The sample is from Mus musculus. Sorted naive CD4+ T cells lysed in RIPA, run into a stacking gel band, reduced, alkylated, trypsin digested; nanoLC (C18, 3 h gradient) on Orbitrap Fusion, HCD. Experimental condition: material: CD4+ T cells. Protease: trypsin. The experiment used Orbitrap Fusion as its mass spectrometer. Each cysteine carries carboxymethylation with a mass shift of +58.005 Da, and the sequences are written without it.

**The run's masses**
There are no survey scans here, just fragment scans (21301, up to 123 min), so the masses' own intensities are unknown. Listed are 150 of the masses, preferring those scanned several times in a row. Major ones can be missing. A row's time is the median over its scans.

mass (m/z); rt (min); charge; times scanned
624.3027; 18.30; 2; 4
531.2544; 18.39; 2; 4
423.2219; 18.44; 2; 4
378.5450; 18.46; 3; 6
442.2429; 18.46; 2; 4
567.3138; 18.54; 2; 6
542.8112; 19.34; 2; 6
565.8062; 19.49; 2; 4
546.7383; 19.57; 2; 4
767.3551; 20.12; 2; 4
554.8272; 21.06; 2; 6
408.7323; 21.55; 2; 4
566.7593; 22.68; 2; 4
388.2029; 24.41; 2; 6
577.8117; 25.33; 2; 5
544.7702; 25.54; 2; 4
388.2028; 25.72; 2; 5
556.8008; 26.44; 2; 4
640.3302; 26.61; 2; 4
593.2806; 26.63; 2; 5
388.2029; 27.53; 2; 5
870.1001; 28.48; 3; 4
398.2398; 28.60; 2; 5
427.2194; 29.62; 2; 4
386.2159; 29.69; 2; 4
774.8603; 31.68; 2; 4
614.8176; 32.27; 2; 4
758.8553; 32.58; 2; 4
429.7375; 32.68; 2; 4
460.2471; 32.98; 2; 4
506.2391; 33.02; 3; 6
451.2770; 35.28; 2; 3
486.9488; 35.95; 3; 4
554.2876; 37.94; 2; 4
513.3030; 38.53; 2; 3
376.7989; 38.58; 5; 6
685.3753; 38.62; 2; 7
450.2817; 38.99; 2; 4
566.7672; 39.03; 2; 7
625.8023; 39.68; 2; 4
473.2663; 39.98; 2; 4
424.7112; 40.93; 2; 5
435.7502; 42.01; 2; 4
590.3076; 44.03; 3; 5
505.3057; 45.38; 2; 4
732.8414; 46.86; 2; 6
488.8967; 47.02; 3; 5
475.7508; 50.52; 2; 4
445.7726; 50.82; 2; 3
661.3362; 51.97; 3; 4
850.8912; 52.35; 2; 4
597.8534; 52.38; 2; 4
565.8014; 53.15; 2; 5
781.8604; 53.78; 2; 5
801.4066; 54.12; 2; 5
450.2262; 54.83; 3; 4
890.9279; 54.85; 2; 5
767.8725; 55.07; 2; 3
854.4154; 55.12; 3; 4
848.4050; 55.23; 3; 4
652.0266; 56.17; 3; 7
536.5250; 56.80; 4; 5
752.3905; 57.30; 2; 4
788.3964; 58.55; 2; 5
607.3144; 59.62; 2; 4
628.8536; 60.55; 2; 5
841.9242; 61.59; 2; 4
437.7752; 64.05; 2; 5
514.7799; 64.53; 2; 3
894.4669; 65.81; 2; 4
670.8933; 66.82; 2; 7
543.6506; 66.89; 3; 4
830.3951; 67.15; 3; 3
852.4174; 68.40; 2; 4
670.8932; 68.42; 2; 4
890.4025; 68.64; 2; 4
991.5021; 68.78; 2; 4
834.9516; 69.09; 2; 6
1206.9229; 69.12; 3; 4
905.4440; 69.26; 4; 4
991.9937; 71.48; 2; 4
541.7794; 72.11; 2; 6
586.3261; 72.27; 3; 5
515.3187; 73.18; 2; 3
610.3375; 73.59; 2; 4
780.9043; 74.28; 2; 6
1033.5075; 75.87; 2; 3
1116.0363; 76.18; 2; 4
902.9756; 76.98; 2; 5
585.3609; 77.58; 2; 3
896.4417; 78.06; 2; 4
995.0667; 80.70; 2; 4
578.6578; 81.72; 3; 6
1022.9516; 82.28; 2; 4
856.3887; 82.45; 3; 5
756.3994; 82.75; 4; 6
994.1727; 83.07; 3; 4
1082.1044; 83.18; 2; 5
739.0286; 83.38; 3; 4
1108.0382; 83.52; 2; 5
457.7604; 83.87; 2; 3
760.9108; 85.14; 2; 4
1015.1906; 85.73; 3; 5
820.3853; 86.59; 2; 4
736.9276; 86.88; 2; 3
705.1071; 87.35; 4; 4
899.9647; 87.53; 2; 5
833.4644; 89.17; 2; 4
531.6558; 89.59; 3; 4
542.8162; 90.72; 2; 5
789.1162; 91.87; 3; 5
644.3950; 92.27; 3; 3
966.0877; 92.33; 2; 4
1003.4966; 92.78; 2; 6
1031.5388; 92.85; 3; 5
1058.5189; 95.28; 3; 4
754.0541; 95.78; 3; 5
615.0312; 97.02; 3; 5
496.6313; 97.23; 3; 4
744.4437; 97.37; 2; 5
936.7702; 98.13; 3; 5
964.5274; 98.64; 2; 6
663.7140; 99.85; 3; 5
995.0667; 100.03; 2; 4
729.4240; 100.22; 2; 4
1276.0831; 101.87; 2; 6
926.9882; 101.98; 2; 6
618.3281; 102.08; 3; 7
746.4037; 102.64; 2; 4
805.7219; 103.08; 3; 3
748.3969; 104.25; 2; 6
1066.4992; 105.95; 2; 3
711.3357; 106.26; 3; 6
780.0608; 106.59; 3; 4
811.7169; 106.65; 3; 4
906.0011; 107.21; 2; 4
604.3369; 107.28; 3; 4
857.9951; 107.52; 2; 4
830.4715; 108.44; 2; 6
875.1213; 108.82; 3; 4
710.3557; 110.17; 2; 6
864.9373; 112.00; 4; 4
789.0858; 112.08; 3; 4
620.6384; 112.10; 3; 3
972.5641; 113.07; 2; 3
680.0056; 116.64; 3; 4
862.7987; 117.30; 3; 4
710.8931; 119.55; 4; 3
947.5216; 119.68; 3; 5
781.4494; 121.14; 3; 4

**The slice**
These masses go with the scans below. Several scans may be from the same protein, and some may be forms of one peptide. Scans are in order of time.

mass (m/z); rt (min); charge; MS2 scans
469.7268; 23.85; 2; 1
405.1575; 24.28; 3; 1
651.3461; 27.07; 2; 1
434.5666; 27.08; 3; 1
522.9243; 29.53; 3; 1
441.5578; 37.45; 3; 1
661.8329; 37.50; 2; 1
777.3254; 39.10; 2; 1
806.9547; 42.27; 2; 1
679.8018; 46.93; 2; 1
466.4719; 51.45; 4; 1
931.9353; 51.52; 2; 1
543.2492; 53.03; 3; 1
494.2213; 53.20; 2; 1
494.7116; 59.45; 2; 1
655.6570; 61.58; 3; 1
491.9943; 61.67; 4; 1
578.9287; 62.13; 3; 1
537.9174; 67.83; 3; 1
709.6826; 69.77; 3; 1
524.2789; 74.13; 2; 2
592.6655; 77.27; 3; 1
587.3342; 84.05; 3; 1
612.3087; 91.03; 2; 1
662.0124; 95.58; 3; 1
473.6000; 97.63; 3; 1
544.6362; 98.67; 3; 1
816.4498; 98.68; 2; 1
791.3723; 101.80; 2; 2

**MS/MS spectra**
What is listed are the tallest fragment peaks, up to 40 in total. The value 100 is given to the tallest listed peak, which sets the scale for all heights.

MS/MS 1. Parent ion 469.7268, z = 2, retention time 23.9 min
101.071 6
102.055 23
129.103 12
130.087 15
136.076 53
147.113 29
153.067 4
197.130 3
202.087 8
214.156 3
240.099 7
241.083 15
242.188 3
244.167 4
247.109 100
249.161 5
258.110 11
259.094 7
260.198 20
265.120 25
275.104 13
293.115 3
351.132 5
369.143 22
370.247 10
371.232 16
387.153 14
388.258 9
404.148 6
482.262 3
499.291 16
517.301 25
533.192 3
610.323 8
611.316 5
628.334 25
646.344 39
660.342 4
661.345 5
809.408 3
Peak identities: y1 +K = 147.11, y2 +I = 260.20, y3 +Q = 388.26, y4 +E = 517.30, y5 +E = 646.34, y6 +Y = 809.41, b2 +EY = 293.12, y1-18 = 129.10, y1-17 = 130.09, y2-18 = 242.19, y3-18 = 370.25, y3-17 = 371.23, y4-18 = 499.29, y5-18 = 628.33, b2-18 = 275.10, b3-18 = 404.15, b4-18 = 533.19, a1 = 102.06, a2 = 265.12, int(EQ-18) = 240.10, int(EE-18) = 241.08, int(EQ) = 258.11, int(EE) = 259.09, int(EEQ-18) = 369.14, int(EEQ) = 387.15, immonium Q = 101.07, immonium Y = 136.08
Top candidate: EYEEQIK
Estimated probability: 0.98

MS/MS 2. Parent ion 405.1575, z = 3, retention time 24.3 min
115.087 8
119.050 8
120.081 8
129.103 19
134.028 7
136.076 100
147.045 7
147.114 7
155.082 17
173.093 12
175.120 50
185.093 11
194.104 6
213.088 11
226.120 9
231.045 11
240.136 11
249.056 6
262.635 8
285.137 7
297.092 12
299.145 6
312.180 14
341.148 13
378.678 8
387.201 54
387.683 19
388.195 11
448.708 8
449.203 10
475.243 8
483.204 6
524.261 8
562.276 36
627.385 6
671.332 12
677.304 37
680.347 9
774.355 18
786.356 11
Peak identities: y1 +R = 175.12, y2 +H = 312.18, y3 +Y = 475.24, y4 +S = 562.28, y5 +D = 677.30, y6 +P = 774.36, y6^2 = 387.68, y6-18^2 = 378.68, a2 = 297.09, int(DP-28) = 185.09, int(DP) = 213.09, immonium Y = 136.08
Top candidate: YCDPDSYHR
Estimated probability: 0.99
Probably mixed in: EAPQDFHPDR (3+, m/z 404.52): y3 = 387.20, y4 = 524.26, y5 = 671.33, y6 = 786.36

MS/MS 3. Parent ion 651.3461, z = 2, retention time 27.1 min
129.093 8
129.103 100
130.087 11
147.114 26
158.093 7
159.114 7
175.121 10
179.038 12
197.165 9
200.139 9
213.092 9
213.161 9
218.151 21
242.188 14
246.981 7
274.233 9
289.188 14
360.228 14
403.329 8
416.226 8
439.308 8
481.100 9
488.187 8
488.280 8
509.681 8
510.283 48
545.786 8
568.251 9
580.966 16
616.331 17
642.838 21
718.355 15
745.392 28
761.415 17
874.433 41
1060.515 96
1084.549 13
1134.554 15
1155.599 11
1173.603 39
Peak identities: y1 +K = 147.11, y2 +A = 218.15, y3 +A = 289.19, y4 +A = 360.23, y5 +Q = 488.28, y7 +EQ = 745.39, y8 +E = 874.43, y9 +W = 1060.52, y10 +L = 1173.60, b2 +KL = 242.19, b9 = 1084.55, b10 +A = 1155.60, y1-18 = 129.10, y1-17 = 130.09, y2-18 = 200.14, precursor-17^2 = 642.84
Top candidate: KLWEEQQAAAK
Estimated probability: 0.99

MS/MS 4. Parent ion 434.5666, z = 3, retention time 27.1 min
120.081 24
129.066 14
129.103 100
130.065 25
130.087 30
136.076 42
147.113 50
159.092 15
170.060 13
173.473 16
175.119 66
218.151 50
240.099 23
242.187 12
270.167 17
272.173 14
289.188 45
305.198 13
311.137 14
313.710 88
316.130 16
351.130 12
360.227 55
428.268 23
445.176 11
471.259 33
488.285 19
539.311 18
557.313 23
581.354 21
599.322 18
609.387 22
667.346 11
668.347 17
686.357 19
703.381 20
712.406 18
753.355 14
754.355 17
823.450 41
The same neutral mass as scan 3, in a different charge state and at about the same time. Recurring here: scan 3's b2, y1, y2, y3, y4 and y5.
Peak identities: y1 +K = 147.11, y2 +A = 218.15, y3 +A = 289.19, y4 +A = 360.23, y5 +Q = 488.29, b2 +KL = 242.19, b3 +W = 428.27, b4 +E = 557.31, b5 +E = 686.36, y1-18 = 129.10, y1-17 = 130.09, y5-17 = 471.26, y6-17 = 599.32, b5-18 = 668.35, int(WEE) = 445.18, immonium W = 159.09
Top candidate: KLWEEQQAAAK
Estimated probability: 0.99

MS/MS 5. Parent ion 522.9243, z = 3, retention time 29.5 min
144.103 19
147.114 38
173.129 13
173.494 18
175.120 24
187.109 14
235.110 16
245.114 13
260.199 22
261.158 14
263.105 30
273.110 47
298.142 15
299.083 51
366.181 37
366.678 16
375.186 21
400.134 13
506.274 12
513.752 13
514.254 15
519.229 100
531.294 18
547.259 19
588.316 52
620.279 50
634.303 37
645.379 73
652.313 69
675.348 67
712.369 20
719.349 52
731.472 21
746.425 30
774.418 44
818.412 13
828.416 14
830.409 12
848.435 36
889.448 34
Peak identities: y1 +K = 147.11, y2 +N = 261.16, y4 +PC = 519.23, y5 +T = 620.28, y6 +V = 719.35, y7 +V = 818.41, b6 = 652.31, b7^2 +P = 375.19, b8 +V = 848.44, b6-18 = 634.30, b7-18^2 = 366.18, b7-17^2 = 366.68
Top candidate: ELHGQSPVVTPCNK
Estimated probability: 0.99

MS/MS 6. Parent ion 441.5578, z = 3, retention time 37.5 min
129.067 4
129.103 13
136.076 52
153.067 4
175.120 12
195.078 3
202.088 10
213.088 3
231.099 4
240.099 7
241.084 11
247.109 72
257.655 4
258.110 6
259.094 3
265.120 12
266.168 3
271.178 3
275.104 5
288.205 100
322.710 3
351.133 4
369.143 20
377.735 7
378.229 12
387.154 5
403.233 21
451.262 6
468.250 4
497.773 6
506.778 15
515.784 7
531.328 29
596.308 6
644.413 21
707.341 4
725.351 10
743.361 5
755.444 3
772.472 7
Relative to scan 1, the neutral mass is about 384.21 Da heavier. Moved by the same mass: scan 1's y1 to 531.33 (y4 here), y2 to 644.41 (y5 here), y3 to 772.47 (y6 here).
Peak identities: y1 +R = 175.12, y2 +L = 288.21, y3 +D = 403.23, y4 +K = 531.33, y4^2 = 266.17, y5 +I = 644.41, y5^2 = 322.71, y6 +Q = 772.47, y7^2 +E = 451.26, y8^2 +E = 515.78, y2-17 = 271.18, y4-17^2 = 257.66, y6-17 = 755.44, y6-18^2 = 377.74, y6-17^2 = 378.23, y8-18^2 = 506.78, b2-18 = 275.10, a2 = 265.12, int(EE-28) = 231.10, int(EQ-18) = 240.10, int(EE-18) = 241.08, int(EQ) = 258.11, int(EE) = 259.09, int(EEQ-18) = 369.14, int(EEQ) = 387.15, immonium Y = 136.08
Top candidate: EYEEQIKDLR
Estimated probability: 0.99

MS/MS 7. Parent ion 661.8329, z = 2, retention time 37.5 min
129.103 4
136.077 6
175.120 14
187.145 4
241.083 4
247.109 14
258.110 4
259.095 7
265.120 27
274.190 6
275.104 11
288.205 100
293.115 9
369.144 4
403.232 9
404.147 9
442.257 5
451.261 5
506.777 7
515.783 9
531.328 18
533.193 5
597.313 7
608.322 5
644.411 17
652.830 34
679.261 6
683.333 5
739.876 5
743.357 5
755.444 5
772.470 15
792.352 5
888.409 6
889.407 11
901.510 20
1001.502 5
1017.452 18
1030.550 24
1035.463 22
The same neutral mass as scan 6, at another charge and at about the same time. Shared peaks include scan 6's y1, y2, y3, y4, y5, y6, y7^2 and y8^2.
Peak identities: y1 +R = 175.12, y2 +L = 288.21, y3 +D = 403.23, y4 +K = 531.33, y5 +I = 644.41, y6 +Q = 772.47, y7 +E = 901.51, y7^2 = 451.26, y8 +E = 1030.55, y8^2 = 515.78, y9^2 +Y = 597.31, b2 +EY = 293.12, b5 +EEQ = 679.26, b6 +I = 792.35, b8 +KD = 1035.46, y6-17 = 755.44, y7-18^2 = 442.26, y8-18^2 = 506.78, b2-18 = 275.10, b3-18 = 404.15, b4-18 = 533.19, b8-18 = 1017.45, a2 = 265.12, precursor-18^2 = 652.83, int(EE-18) = 241.08, int(EQ) = 258.11, int(EE) = 259.10, immonium Y = 136.08
Top candidate: EYEEQIKDLR
Estimated probability: 0.99

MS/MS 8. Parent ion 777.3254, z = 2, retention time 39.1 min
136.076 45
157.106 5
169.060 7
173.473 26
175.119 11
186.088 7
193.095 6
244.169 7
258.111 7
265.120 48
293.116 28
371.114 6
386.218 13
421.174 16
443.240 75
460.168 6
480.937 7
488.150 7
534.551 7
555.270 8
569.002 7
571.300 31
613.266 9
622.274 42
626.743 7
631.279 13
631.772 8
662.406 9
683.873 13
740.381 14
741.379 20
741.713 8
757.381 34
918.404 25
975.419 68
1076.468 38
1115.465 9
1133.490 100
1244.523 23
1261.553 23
Peak identities: y1 +R = 175.12, y3 +PN = 386.22, y4 +G = 443.24, y5 +Q = 571.30, y6 +W = 757.38, y7 +C = 918.40, y8 +G = 975.42, y9 +T = 1076.47, y10 +G = 1133.49, y11 +Q = 1261.55, y11^2 = 631.28, b2 +YE = 293.12, b3 +Q = 421.17, y11-17 = 1244.52, y11-18^2 = 622.27, a2 = 265.12, int(QG) = 186.09, int(EQ) = 258.11, immonium Y = 136.08
Top candidate: YEQGTGCWQGPNR
Estimated probability: 0.99

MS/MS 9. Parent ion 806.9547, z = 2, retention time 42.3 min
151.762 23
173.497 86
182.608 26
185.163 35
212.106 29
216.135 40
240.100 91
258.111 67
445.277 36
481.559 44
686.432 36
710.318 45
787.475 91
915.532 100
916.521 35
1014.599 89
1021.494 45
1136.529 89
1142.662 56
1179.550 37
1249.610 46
Peak identities: y4 = 445.28, y6 +QI = 686.43, y7 +T = 787.48, y8 +Q = 915.53, y9 +V = 1014.60, y10 +Q = 1142.66
Top candidate: LAGTQQVQTQIQVAK
Estimated probability: 0.90

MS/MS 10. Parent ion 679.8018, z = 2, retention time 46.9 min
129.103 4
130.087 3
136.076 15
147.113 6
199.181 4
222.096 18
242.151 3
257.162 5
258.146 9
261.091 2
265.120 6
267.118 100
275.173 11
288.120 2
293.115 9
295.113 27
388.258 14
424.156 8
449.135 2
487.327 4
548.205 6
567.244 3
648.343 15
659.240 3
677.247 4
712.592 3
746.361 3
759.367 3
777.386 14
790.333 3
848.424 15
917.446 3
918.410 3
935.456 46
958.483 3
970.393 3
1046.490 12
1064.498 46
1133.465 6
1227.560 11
Peak identities: y1 +K = 147.11, y2 +Q = 275.17, y3 +I = 388.26, y4 +V = 487.33, y5 +C = 648.34, y6 +E = 777.39, y7 +A = 848.42, y8 +S = 935.46, y9 +E = 1064.50, y10 +Y = 1227.56, b2 +MY = 295.11, b3 +E = 424.16, y1-18 = 129.10, y1-17 = 130.09, y2-18 = 257.16, y2-17 = 258.15, y8-18 = 917.45, y9-18 = 1046.49, a2 = 267.12, int(IQ) = 242.15, int(CV) = 261.09, int(YE-28) = 265.12, int(ESA) = 288.12, int(YE) = 293.12, int(SAEC) = 449.14, immonium Y = 136.08
Top candidate: MYESAECVIQK
Estimated probability: 0.99

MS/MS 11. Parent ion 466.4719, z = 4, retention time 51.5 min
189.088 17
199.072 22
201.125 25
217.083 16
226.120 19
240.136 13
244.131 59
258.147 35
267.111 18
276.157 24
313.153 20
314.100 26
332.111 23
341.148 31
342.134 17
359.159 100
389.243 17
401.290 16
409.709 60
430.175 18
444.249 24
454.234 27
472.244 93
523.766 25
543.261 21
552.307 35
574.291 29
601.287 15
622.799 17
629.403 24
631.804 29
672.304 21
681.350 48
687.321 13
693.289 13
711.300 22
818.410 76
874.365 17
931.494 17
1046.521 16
Peak identities: y2 +EK = 276.16, y3 +L = 389.24, y4 +Y = 552.31, y5 +E = 681.35, y6 +H = 818.41, y6^2 = 409.71, y7 +I = 931.49, y8 +D = 1046.52, y8^2 = 523.77, y9^2 +T = 574.29, y10^2 +D = 631.80, b2 +KD = 244.13, b3 +D = 359.16, b4 +L = 472.24, b5 +E = 601.29, y2-18 = 258.15, y10-18^2 = 622.80, y11-18^2 = 687.32, b2-18 = 226.12, b3-18 = 341.15, b3-17 = 342.13, b4-18 = 454.23, a4 = 444.25, int(DT-28) = 189.09, int(DT-18) = 199.07, int(DT) = 217.08, int(HE) = 267.11, int(DTD-18) = 314.10, int(DTD) = 332.11, int(HEY) = 430.18, int(IHEY) = 543.26
Top candidate: KDDLEDTDIHEYLEK
Estimated probability: 0.99

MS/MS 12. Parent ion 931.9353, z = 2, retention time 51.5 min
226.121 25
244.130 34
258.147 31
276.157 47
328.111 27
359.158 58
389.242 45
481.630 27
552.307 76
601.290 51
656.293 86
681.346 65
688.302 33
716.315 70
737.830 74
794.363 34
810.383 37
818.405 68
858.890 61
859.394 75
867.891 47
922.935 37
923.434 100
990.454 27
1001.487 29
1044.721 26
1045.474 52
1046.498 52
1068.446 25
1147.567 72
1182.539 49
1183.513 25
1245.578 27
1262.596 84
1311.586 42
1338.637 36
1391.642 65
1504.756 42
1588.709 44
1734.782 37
The same neutral mass as scan 11, at another charge and at about the same time. Recurring here: that scan's b2, b3, b5, y2, y3, y4, y5 and y6.
Peak identities: y2 +EK = 276.16, y3 +L = 389.24, y4 +Y = 552.31, y5 +E = 681.35, y6 +H = 818.41, y9 +TDI = 1147.57, y10 +D = 1262.60, y11 +E = 1391.64, y13^2 +DL = 810.38, y14 +D = 1734.78, y14^2 = 867.89, b2 +KD = 244.13, b3 +D = 359.16, b5 +LE = 601.29, b6 +D = 716.32, b9 +TDI = 1045.47, b10 +H = 1182.54, b11 +E = 1311.59, b11^2 = 656.29, b12^2 +Y = 737.83, b13^2 +L = 794.36, b14^2 +E = 858.89, y2-18 = 258.15, y10-17 = 1245.58, y14-17^2 = 859.39, b2-18 = 226.12, precursor-18^2 = 922.94, precursor-17^2 = 923.43
Top candidate: KDDLEDTDIHEYLEK
Estimated probability: 0.99

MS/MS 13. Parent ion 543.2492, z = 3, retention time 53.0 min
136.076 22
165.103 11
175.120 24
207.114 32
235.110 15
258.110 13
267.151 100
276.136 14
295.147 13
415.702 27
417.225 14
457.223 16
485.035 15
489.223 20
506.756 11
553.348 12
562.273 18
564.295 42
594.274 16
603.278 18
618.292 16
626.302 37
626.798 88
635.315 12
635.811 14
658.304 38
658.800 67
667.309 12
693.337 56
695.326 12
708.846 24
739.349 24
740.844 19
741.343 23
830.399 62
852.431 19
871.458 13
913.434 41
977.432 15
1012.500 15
Peak identities: y1 +R = 175.12, y3 +QN = 417.23, y4 +F = 564.30, y5 +E = 693.34, y6 +H = 830.40, y6^2 = 415.70, y7 +M[Oxidation] = 977.43, y7^2 = 489.22, y9^2 +EV = 603.28, y10^2 +Q = 667.31, y11^2 +F = 740.84, b2 +FF = 295.15, y7-64 = 913.43, y7-64^2 = 457.22, y8-64 = 1012.50, y9-18^2 = 594.27, y10-18^2 = 658.30, y10-17^2 = 658.80, y11-64^2 = 708.85, a2 = 267.15, int(QE) = 258.11, int(FQ) = 276.14, y11^2 13C = 741.34
Top candidate: FFQEVM[Oxidation]HEFQNR
Estimated probability: 0.99

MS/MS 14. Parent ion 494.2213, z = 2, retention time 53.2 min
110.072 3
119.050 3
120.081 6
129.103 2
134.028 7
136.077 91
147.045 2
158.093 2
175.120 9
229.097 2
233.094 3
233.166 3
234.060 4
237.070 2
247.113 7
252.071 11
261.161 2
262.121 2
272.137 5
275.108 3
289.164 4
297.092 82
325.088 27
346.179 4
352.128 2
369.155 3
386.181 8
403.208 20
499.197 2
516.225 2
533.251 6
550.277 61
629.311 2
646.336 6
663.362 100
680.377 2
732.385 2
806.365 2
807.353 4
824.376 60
Peak identities: y1 +R = 175.12, y2 +N = 289.16, y3 +N = 403.21, y4 +F = 550.28, y5 +L = 663.36, y6 +C = 824.38, b2 +YC = 325.09, y1-17 = 158.09, y2-17 = 272.14, y3-17 = 386.18, y4-17 = 533.25, y5-17 = 646.34, y6-17 = 807.35, a2 = 297.09, int(LF-28) = 233.17, int(CL-28) = 247.11, int(LF) = 261.16, int(FN) = 262.12, int(CL) = 275.11, immonium F = 120.08, immonium Y = 136.08
Top candidate: YCLFNNR
Estimated probability: 0.99

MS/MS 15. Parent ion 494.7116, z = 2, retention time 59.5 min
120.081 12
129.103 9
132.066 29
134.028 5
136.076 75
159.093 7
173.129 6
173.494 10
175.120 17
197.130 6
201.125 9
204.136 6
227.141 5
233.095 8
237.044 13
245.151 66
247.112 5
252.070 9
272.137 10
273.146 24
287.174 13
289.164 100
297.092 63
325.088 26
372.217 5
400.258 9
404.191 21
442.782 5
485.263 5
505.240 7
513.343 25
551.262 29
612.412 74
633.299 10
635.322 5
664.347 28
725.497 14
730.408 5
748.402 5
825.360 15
Relative to scan 14, the neutral mass is about 0.98 Da heavier. Recurring here: scan 14's b2, y1 and y2. Shifted by that mass: that scan's y3 to 404.19, y4 to 551.26, y5 to 664.35, y6 to 825.36.
Peak identities: y1 +R = 175.12, y2 +N = 289.16, y3 +N[Deamidated] = 404.19, y4 +F = 551.26, y5 +L = 664.35, y6 +C = 825.36, b2 +YC = 325.09, y2-17 = 272.14, a2 = 297.09, immonium F = 120.08, immonium Y = 136.08
Top candidate: YCLFN[Deamidated]NR
Estimated probability: 0.99

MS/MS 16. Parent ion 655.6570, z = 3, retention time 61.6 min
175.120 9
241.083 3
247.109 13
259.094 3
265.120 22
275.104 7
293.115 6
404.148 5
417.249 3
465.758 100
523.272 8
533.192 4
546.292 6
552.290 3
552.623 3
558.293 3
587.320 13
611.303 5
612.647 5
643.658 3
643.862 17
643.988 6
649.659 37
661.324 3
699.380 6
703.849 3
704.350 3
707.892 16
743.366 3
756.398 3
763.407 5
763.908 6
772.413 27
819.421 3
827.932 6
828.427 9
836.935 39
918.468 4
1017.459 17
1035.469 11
Against scan 6, this peptide measures about 642.30 Da heavier. Shared peaks include that scan's y1. Moved by the same mass, divided by the ion's charge: scan 6's y4^2 to 587.32 (y9^2 here), y5^2 to 643.86 (y10^2 here), y7^2 to 772.41 (y12^2 here), y8^2 to 836.94 (y13^2 here).
Peak identities: y1 +R = 175.12, y3 +LE = 417.25, y4 +E = 546.29, y5 +D = 661.32, y7^2 +LR = 465.76, y8^2 +D = 523.27, y9^2 +K = 587.32, y10^2 +I = 643.86, y11^2 +Q = 707.89, y12^2 +E = 772.41, y13^2 +E = 836.94, y13^3 = 558.29, y14^2 +Y = 918.47, y14^3 = 612.65, b2 +EY = 293.12, b8 = 1035.47, y11-17^2 = 699.38, y12-18^2 = 763.41, y13-18^2 = 827.93, y13-17^2 = 828.43, b2-18 = 275.10, b3-18 = 404.15, b4-18 = 533.19, b8-18 = 1017.46, a2 = 265.12, precursor-18^3 = 649.66, int(EE-18) = 241.08, int(EE) = 259.09, y12-18^2 13C = 763.91
Top candidate: EYEEQIKDLRDELER
Estimated probability: 0.99

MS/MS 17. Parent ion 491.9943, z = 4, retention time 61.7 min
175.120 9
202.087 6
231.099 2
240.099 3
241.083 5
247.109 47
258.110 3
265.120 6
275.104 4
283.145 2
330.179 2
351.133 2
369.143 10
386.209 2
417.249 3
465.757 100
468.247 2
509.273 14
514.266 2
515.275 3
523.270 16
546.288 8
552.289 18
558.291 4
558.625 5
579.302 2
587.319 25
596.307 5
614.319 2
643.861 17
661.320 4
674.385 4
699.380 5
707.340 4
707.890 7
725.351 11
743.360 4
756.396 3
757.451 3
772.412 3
Same neutral mass as scan 16, at another charge and at about the same time. Shared peaks include that scan's y5, y7^2, y8^2, y9^2, y10^2, y11^2, y12^2 and y13^3.
Peak identities: y1 +R = 175.12, y3 +LE = 417.25, y4 +E = 546.29, y5 +D = 661.32, y7^2 +LR = 465.76, y8^2 +D = 523.27, y9^2 +K = 587.32, y10^2 +I = 643.86, y11^2 +Q = 707.89, y12^2 +E = 772.41, y12^3 = 515.28, y13^3 +E = 558.29, y8-18^2 = 514.27, y11-17^2 = 699.38, b2-18 = 275.10, a2 = 265.12, int(EQ-18) = 240.10, int(EQ) = 258.11, y13^3 13C = 558.63
Top candidate: EYEEQIKDLRDELER
Estimated probability: 0.99

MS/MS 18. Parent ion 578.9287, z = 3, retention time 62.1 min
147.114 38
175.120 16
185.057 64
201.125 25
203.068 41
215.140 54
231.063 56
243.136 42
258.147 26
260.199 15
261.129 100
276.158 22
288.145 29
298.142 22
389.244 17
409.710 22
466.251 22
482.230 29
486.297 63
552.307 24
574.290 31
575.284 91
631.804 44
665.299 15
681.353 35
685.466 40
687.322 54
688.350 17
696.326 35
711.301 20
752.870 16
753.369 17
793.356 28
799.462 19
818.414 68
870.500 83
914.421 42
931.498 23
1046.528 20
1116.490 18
Compared with scan 12, the neutral mass is about 128.09 Da lighter. Recurring here: that scan's y2, y3, y4, y5 and y6. Shifted by that mass: scan 12's b3 to 231.06 (b2 here).
Peak identities: y1 +K = 147.11, y2 +E = 276.16, y3 +L = 389.24, y4 +Y = 552.31, y5 +E = 681.35, y6 +H = 818.41, y6^2 = 409.71, y7 +I = 931.50, y7^2 = 466.25, y8 +D = 1046.53, y9^2 +T = 574.29, y10^2 +D = 631.80, y11^2 +E = 696.33, y12^2 +L = 752.87, b2 +DD = 231.06, y2-18 = 258.15, y11-18^2 = 687.32, a2 = 203.07, int(LE-28) = 215.14, int(LE) = 243.14, y12^2 13C = 753.37
Top candidate: DDLEDTDIHEYLEK
Estimated probability: 0.99

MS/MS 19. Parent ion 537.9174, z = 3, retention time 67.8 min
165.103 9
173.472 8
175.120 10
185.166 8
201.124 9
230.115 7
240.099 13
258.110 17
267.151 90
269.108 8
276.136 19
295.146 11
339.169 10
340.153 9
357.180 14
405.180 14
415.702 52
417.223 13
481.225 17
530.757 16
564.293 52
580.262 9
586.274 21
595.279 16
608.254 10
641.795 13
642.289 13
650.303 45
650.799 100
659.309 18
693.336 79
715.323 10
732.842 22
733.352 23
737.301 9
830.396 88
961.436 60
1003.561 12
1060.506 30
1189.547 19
Relative to scan 13, the neutral mass is about 16.00 Da lighter. Shared peaks include that scan's b2, y1, y3, y4, y5, y6 and y6^2. Shifted by that mass, divided by the ion's charge: scan 13's y7 to 961.44, y7^2 to 481.23, y9^2 to 595.28, y10^2 to 659.31, y11^2 to 732.84.
Peak identities: y1 +R = 175.12, y3 +QN = 417.22, y4 +F = 564.29, y5 +E = 693.34, y6 +H = 830.40, y6^2 = 415.70, y7 +M = 961.44, y7^2 = 481.23, y8 +V = 1060.51, y8^2 = 530.76, y9 +E = 1189.55, y9^2 = 595.28, y10^2 +Q = 659.31, y11^2 +F = 732.84, b2 +FF = 295.15, y9-18^2 = 586.27, y10-18^2 = 650.30, y10-17^2 = 650.80, a2 = 267.15, int(QE-28) = 230.12, int(QE-18) = 240.10, int(QE) = 258.11, int(MH) = 269.11, int(FQ) = 276.14, int(QEV-18) = 339.17, int(QEV) = 357.18, int(FQE) = 405.18
Top candidate: FFQEVMHEFQNR
Estimated probability: 0.99

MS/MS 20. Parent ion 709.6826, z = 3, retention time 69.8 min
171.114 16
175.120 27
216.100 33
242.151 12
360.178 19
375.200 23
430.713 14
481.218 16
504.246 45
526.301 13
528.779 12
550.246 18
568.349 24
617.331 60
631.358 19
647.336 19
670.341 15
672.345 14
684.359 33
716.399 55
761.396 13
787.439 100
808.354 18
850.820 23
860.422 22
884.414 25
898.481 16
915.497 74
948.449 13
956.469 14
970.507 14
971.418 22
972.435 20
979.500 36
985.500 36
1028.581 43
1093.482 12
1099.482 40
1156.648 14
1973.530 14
Peak identities: y1 +R = 175.12, y3 +AE = 375.20, y4 +E = 504.25, y5 +L = 617.33, y6 +V = 716.40, y7 +A = 787.44, y8 +Q = 915.50, y9 +L = 1028.58, y10 +Q = 1156.65, b2 +SQ = 216.10, b7 = 808.35, b8 +Y = 971.42, b9 +Q = 1099.48, b9^2 = 550.25, y8-17 = 898.48, int(AV) = 171.11, int(QL) = 242.15
Top candidate: SQADKDYYQLQAVLEAER
Estimated probability: 0.99

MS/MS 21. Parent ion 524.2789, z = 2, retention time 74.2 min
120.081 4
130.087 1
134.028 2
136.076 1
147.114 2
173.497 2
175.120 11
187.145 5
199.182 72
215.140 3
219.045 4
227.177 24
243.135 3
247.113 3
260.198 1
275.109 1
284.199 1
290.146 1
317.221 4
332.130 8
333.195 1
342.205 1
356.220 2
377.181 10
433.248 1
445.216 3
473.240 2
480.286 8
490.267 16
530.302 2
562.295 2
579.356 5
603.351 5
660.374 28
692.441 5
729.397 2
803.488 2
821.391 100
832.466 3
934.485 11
Peak identities: y1 +R = 175.12, y2 +D = 290.15, y3 +S = 377.18, y4 +L = 490.27, y5 +L = 603.35, y6 +G = 660.37, y7 +C = 821.39, b2 +LL = 227.18, b4 +CG = 445.22, y4-17 = 473.24, a2 = 199.18, int(CG) = 219.05, int(LC-28) = 247.11, int(LC) = 275.11, int(GLL) = 284.20, int(LCG) = 332.13
Top candidate: LLCGLLSDR
Estimated probability: 0.99
Probably mixed in: LLELVYGIK (2+, m/z 524.33): y1 = 147.11, y2 = 260.20, y3 = 317.22, b3 = 356.22, y4 = 480.29, y5 = 579.36, y6 = 692.44

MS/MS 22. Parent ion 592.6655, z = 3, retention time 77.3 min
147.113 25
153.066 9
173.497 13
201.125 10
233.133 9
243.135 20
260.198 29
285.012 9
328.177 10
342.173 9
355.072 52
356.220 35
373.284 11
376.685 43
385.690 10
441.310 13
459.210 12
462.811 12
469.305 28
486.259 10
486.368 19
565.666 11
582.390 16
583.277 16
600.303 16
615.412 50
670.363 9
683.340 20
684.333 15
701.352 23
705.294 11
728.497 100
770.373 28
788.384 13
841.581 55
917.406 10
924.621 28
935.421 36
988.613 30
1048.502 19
Peak identities: y1 +K = 147.11, y2 +I = 260.20, y3 +I = 373.28, y4 +L = 486.37, y5 +E = 615.41, y6 +L = 728.50, y7 +I = 841.58, y8 +M[Oxidation] = 988.61, b4 = 486.26, b5 +N = 600.30, b6 +T = 701.35, b7 +S = 788.38, b8 +M[Oxidation] = 935.42, b9 +I = 1048.50, y8-64 = 924.62, b5-17 = 583.28, b6-18 = 683.34, b6-18^2 = 342.17, b7-18 = 770.37, b7-18^2 = 385.69, b8-18 = 917.41, b8-18^2 = 459.21, int(LE) = 243.14, int(ILE) = 356.22, int(ILEL) = 469.31
Top candidate: KEVENTSM[Oxidation]ILELIIK
Estimated probability: 0.99

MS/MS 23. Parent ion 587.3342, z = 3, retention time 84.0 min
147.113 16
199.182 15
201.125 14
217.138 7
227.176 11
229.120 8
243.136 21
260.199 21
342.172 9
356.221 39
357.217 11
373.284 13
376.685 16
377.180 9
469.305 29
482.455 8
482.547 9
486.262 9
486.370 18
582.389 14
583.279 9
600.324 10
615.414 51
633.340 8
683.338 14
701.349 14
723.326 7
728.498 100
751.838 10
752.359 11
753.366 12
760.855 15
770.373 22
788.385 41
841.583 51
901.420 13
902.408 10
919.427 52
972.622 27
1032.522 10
Relative to scan 22, the neutral mass is about 15.99 Da lighter. Shared peaks include that scan's b7, y1, y2, y3, y4, y5, y6 and y7. Shifted by that mass: that scan's b8 to 919.43, b9 to 1032.52, y8 to 972.62.
Peak identities: y1 +K = 147.11, y2 +I = 260.20, y3 +I = 373.28, y4 +L = 486.37, y5 +E = 615.41, y6 +L = 728.50, y7 +I = 841.58, y8 +M = 972.62, b3 +KEV = 357.22, b4 +E = 486.26, b6 +NT = 701.35, b7 +S = 788.39, b8 +M = 919.43, b9 +I = 1032.52, b5-17 = 583.28, b6-18 = 683.34, b6-18^2 = 342.17, b7-18 = 770.37, b8-18 = 901.42, b8-17 = 902.41, int(IL-28) = 199.18, int(EV-28) = 201.13, int(IL) = 227.18, int(EV) = 229.12, int(LE) = 243.14, int(ILE) = 356.22, int(ILEL) = 469.31
Top candidate: KEVENTSMILELIIK
Estimated probability: 0.99

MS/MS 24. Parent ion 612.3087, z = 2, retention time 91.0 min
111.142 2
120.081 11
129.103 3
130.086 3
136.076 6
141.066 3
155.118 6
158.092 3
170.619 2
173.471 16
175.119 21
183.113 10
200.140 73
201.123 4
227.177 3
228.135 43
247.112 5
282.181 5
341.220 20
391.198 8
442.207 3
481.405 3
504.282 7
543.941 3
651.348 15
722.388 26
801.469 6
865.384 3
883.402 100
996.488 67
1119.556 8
Peak identities: y1 +R = 175.12, y3 +TD = 391.20, y4 +L = 504.28, y5 +F = 651.35, y6 +A = 722.39, y7 +C = 883.40, y7^2 = 442.21, y8 +I = 996.49, b2 +NL = 228.14, b3 +I = 341.22, y1-17 = 158.09, y7-18 = 865.38, a2 = 200.14, int(LI) = 227.18, immonium F = 120.08
Top candidate: NLICAFLTDR
Estimated probability: 0.99

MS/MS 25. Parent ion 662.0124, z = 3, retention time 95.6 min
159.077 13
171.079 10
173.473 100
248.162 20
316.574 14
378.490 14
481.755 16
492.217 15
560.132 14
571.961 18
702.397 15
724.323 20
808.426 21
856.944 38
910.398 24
Peak identities: y2 +TK = 248.16, y6 = 724.32, y7 +W = 910.40, y14^2 = 808.43, y15^2 +P = 856.94, b2 +TG = 159.08
Top candidate: TGLPSALLAHIWSLCDTK
Estimated probability: 0.90

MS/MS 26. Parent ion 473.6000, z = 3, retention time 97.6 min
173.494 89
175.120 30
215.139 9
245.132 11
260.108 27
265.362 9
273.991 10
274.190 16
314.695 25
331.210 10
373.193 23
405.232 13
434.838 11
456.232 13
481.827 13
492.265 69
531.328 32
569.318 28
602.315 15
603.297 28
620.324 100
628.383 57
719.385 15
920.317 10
Peak identities: y1 +R = 175.12, y2 +V = 274.19, y3 +M = 405.23, y4 +S = 492.27, y5 +Q = 620.32, y6 +V = 719.39, b2 +MQ = 260.11, b3 +L = 373.19, y5-18 = 602.32, y5-17 = 603.30, b5-18 = 569.32, int(LT) = 215.14
Top candidate: MQLLTLVQSMVR
Estimated probability: 0.99

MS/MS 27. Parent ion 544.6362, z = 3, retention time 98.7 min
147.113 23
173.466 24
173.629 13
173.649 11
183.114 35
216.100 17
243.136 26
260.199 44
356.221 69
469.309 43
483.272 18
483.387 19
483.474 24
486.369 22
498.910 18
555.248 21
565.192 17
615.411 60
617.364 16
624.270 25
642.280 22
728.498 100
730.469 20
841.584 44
Relative to scan 23, this peptide measures about 128.09 Da lighter. The peaks in common include that scan's y1, y2, y4, y5, y6 and y7.
Peak identities: y1 +K = 147.11, y2 +I = 260.20, y4 +LI = 486.37, y5 +E = 615.41, y6 +L = 728.50, y7 +I = 841.58, b5-18 = 555.25, b6-18 = 642.28, int(NT) = 216.10, int(LE) = 243.14, int(ILE) = 356.22, int(ILEL) = 469.31
Top candidate: EVENTSMILELIIK
Estimated probability: 0.90

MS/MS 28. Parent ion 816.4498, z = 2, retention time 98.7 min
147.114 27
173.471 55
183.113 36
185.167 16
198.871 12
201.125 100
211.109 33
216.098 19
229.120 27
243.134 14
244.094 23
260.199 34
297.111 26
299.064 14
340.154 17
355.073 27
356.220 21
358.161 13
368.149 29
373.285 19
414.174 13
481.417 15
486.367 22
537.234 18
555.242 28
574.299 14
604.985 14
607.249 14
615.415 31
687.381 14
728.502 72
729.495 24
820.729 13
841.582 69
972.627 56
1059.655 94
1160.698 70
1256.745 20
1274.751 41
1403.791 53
The same neutral mass as scan 27, in a different charge state and at about the same time. Shared peaks include scan 27's y1, y2, y4, y5, y6 and y7.
Peak identities: y1 +K = 147.11, y2 +I = 260.20, y3 +I = 373.29, y4 +L = 486.37, y5 +E = 615.42, y6 +L = 728.50, y7 +I = 841.58, y8 +M = 972.63, y9 +S = 1059.66, y10 +T = 1160.70, y11 +N = 1274.75, y12 +E = 1403.79, b2 +EV = 229.12, b3 +E = 358.16, y11-18 = 1256.75, b2-18 = 211.11, b3-18 = 340.15, b5-18 = 555.24, a2 = 201.13, int(NT) = 216.10, int(LE) = 243.13, int(EN) = 244.09, int(ILE) = 356.22
Top candidate: EVENTSMILELIIK
Estimated probability: 0.99

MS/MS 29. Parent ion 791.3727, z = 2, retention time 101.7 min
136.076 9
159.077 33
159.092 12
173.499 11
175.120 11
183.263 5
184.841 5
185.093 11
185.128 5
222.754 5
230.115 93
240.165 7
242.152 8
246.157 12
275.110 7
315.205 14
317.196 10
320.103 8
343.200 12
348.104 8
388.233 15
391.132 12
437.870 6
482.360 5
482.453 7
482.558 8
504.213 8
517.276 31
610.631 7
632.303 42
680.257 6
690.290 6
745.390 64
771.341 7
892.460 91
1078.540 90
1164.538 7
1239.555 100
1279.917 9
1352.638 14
Peak identities: y1 +R = 175.12, y2 +A = 246.16, y3 +A = 317.20, y4 +A = 388.23, y5 +E = 517.28, y6 +D = 632.30, y7 +L = 745.39, y8 +F = 892.46, y9 +W = 1078.54, y10 +C = 1239.56, y11 +L = 1352.64, b2 +TG = 159.08, b3 +A = 230.12, b4 +L = 343.20, b5 +C = 504.21, b6 +W = 690.29, a4 = 315.21, int(AL) = 185.13, int(GAL) = 242.15, int(LC) = 275.11, int(CW) = 348.10, immonium W = 159.09
Top candidate: TGALCWFLDEAAAR
Estimated probability: 0.99

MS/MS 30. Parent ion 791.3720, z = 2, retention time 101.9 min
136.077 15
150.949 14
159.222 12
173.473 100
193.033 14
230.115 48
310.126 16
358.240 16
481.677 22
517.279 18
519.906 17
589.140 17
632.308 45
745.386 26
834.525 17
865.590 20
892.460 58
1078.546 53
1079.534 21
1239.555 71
Same precursor as scan 29 and at about the same time. Recurring here: that scan's b3, y5, y6, y7, y8, y9 and y10.
Peak identities: y5 = 517.28, y6 +D = 632.31, y7 +L = 745.39, y8 +F = 892.46, y9 +W = 1078.55, y10 +C = 1239.56, b3 +TGA = 230.12
Top candidate: TGALCWFLDEAAAR
Estimated probability: 0.99

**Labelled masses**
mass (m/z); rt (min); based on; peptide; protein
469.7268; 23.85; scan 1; EYEEQIK; Gimap4 (or a close relative)
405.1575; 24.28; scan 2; YCDPDSYHR; U2af2
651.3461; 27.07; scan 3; KLWEEQQAAAK; Prkcsh
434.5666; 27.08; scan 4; KLWEEQQAAAK; Prkcsh
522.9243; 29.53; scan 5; ELHGQSPVVTPCNK; Cpsf6
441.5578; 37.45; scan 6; EYEEQIKDLR; Gimap4
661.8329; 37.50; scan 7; EYEEQIKDLR; Gimap4
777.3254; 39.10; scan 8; YEQGTGCWQGPNR; Prkcsh
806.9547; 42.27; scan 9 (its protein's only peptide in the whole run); LAGTQQVQTQIQVAK; Ep400 (rests on one peptide)
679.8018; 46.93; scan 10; MYESAECVIQK; Gimap4
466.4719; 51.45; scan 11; KDDLEDTDIHEYLEK; Gimap4
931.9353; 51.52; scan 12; KDDLEDTDIHEYLEK; Gimap4
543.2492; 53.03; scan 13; FFQEVM[Oxidation]HEFQNR; Gimap4
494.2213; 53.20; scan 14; YCLFNNR; Gimap4
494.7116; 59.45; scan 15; YCLFN[Deamidated]NR; Gimap4
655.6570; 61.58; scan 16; EYEEQIKDLRDELER; Gimap4
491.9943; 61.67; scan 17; EYEEQIKDLRDELER; Gimap4
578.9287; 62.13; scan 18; DDLEDTDIHEYLEK; Gimap4
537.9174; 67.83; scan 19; FFQEVMHEFQNR; Gimap4
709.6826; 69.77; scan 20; SQADKDYYQLQAVLEAER; Rock1
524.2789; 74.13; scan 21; LLCGLLSDR; Mif
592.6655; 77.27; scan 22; KEVENTSM[Oxidation]ILELIIK; Gimap4
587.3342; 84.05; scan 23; KEVENTSMILELIIK; Gimap4
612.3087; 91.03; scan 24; NLICAFLTDR; Rock1 (or a close relative)
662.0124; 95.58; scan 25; TGLPSALLAHIWSLCDTK; Eps15
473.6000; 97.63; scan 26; MQLLTLVQSMVR; Gimap4
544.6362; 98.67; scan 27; EVENTSMILELIIK; Gimap4
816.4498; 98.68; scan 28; EVENTSMILELIIK; Gimap4
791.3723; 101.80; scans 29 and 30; TGALCWFLDEAAAR; Pgls

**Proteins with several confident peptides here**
- Scans 1, 6, 7, 10, 11, 12, 13, 14, 15, 16, 17, 18, 19, 22, 23, 26, 27 and 28: 11 peptides of GTPase IMAP family member 4 (Gimap4, Q99JY3). These scans cover residues 156-170, 174-192, 203-214, 225-235, 258-272 and 299-313 of its 328 residues. 1 of the peptides could also come from a close relative.
- Scans 3, 4 and 8: 2 peptides of Glucosidase 2 subunit beta (Prkcsh, O08795). These scans cover residues 196-206 and 458-470 of its 521 residues.
- Scans 20 and 24: 2 peptides of Rho-associated protein kinase 1 (Rock1, P70335). These scans cover residues 311-320 and 597-614 of its 1354 residues. 1 of the peptides could also come from a close relative.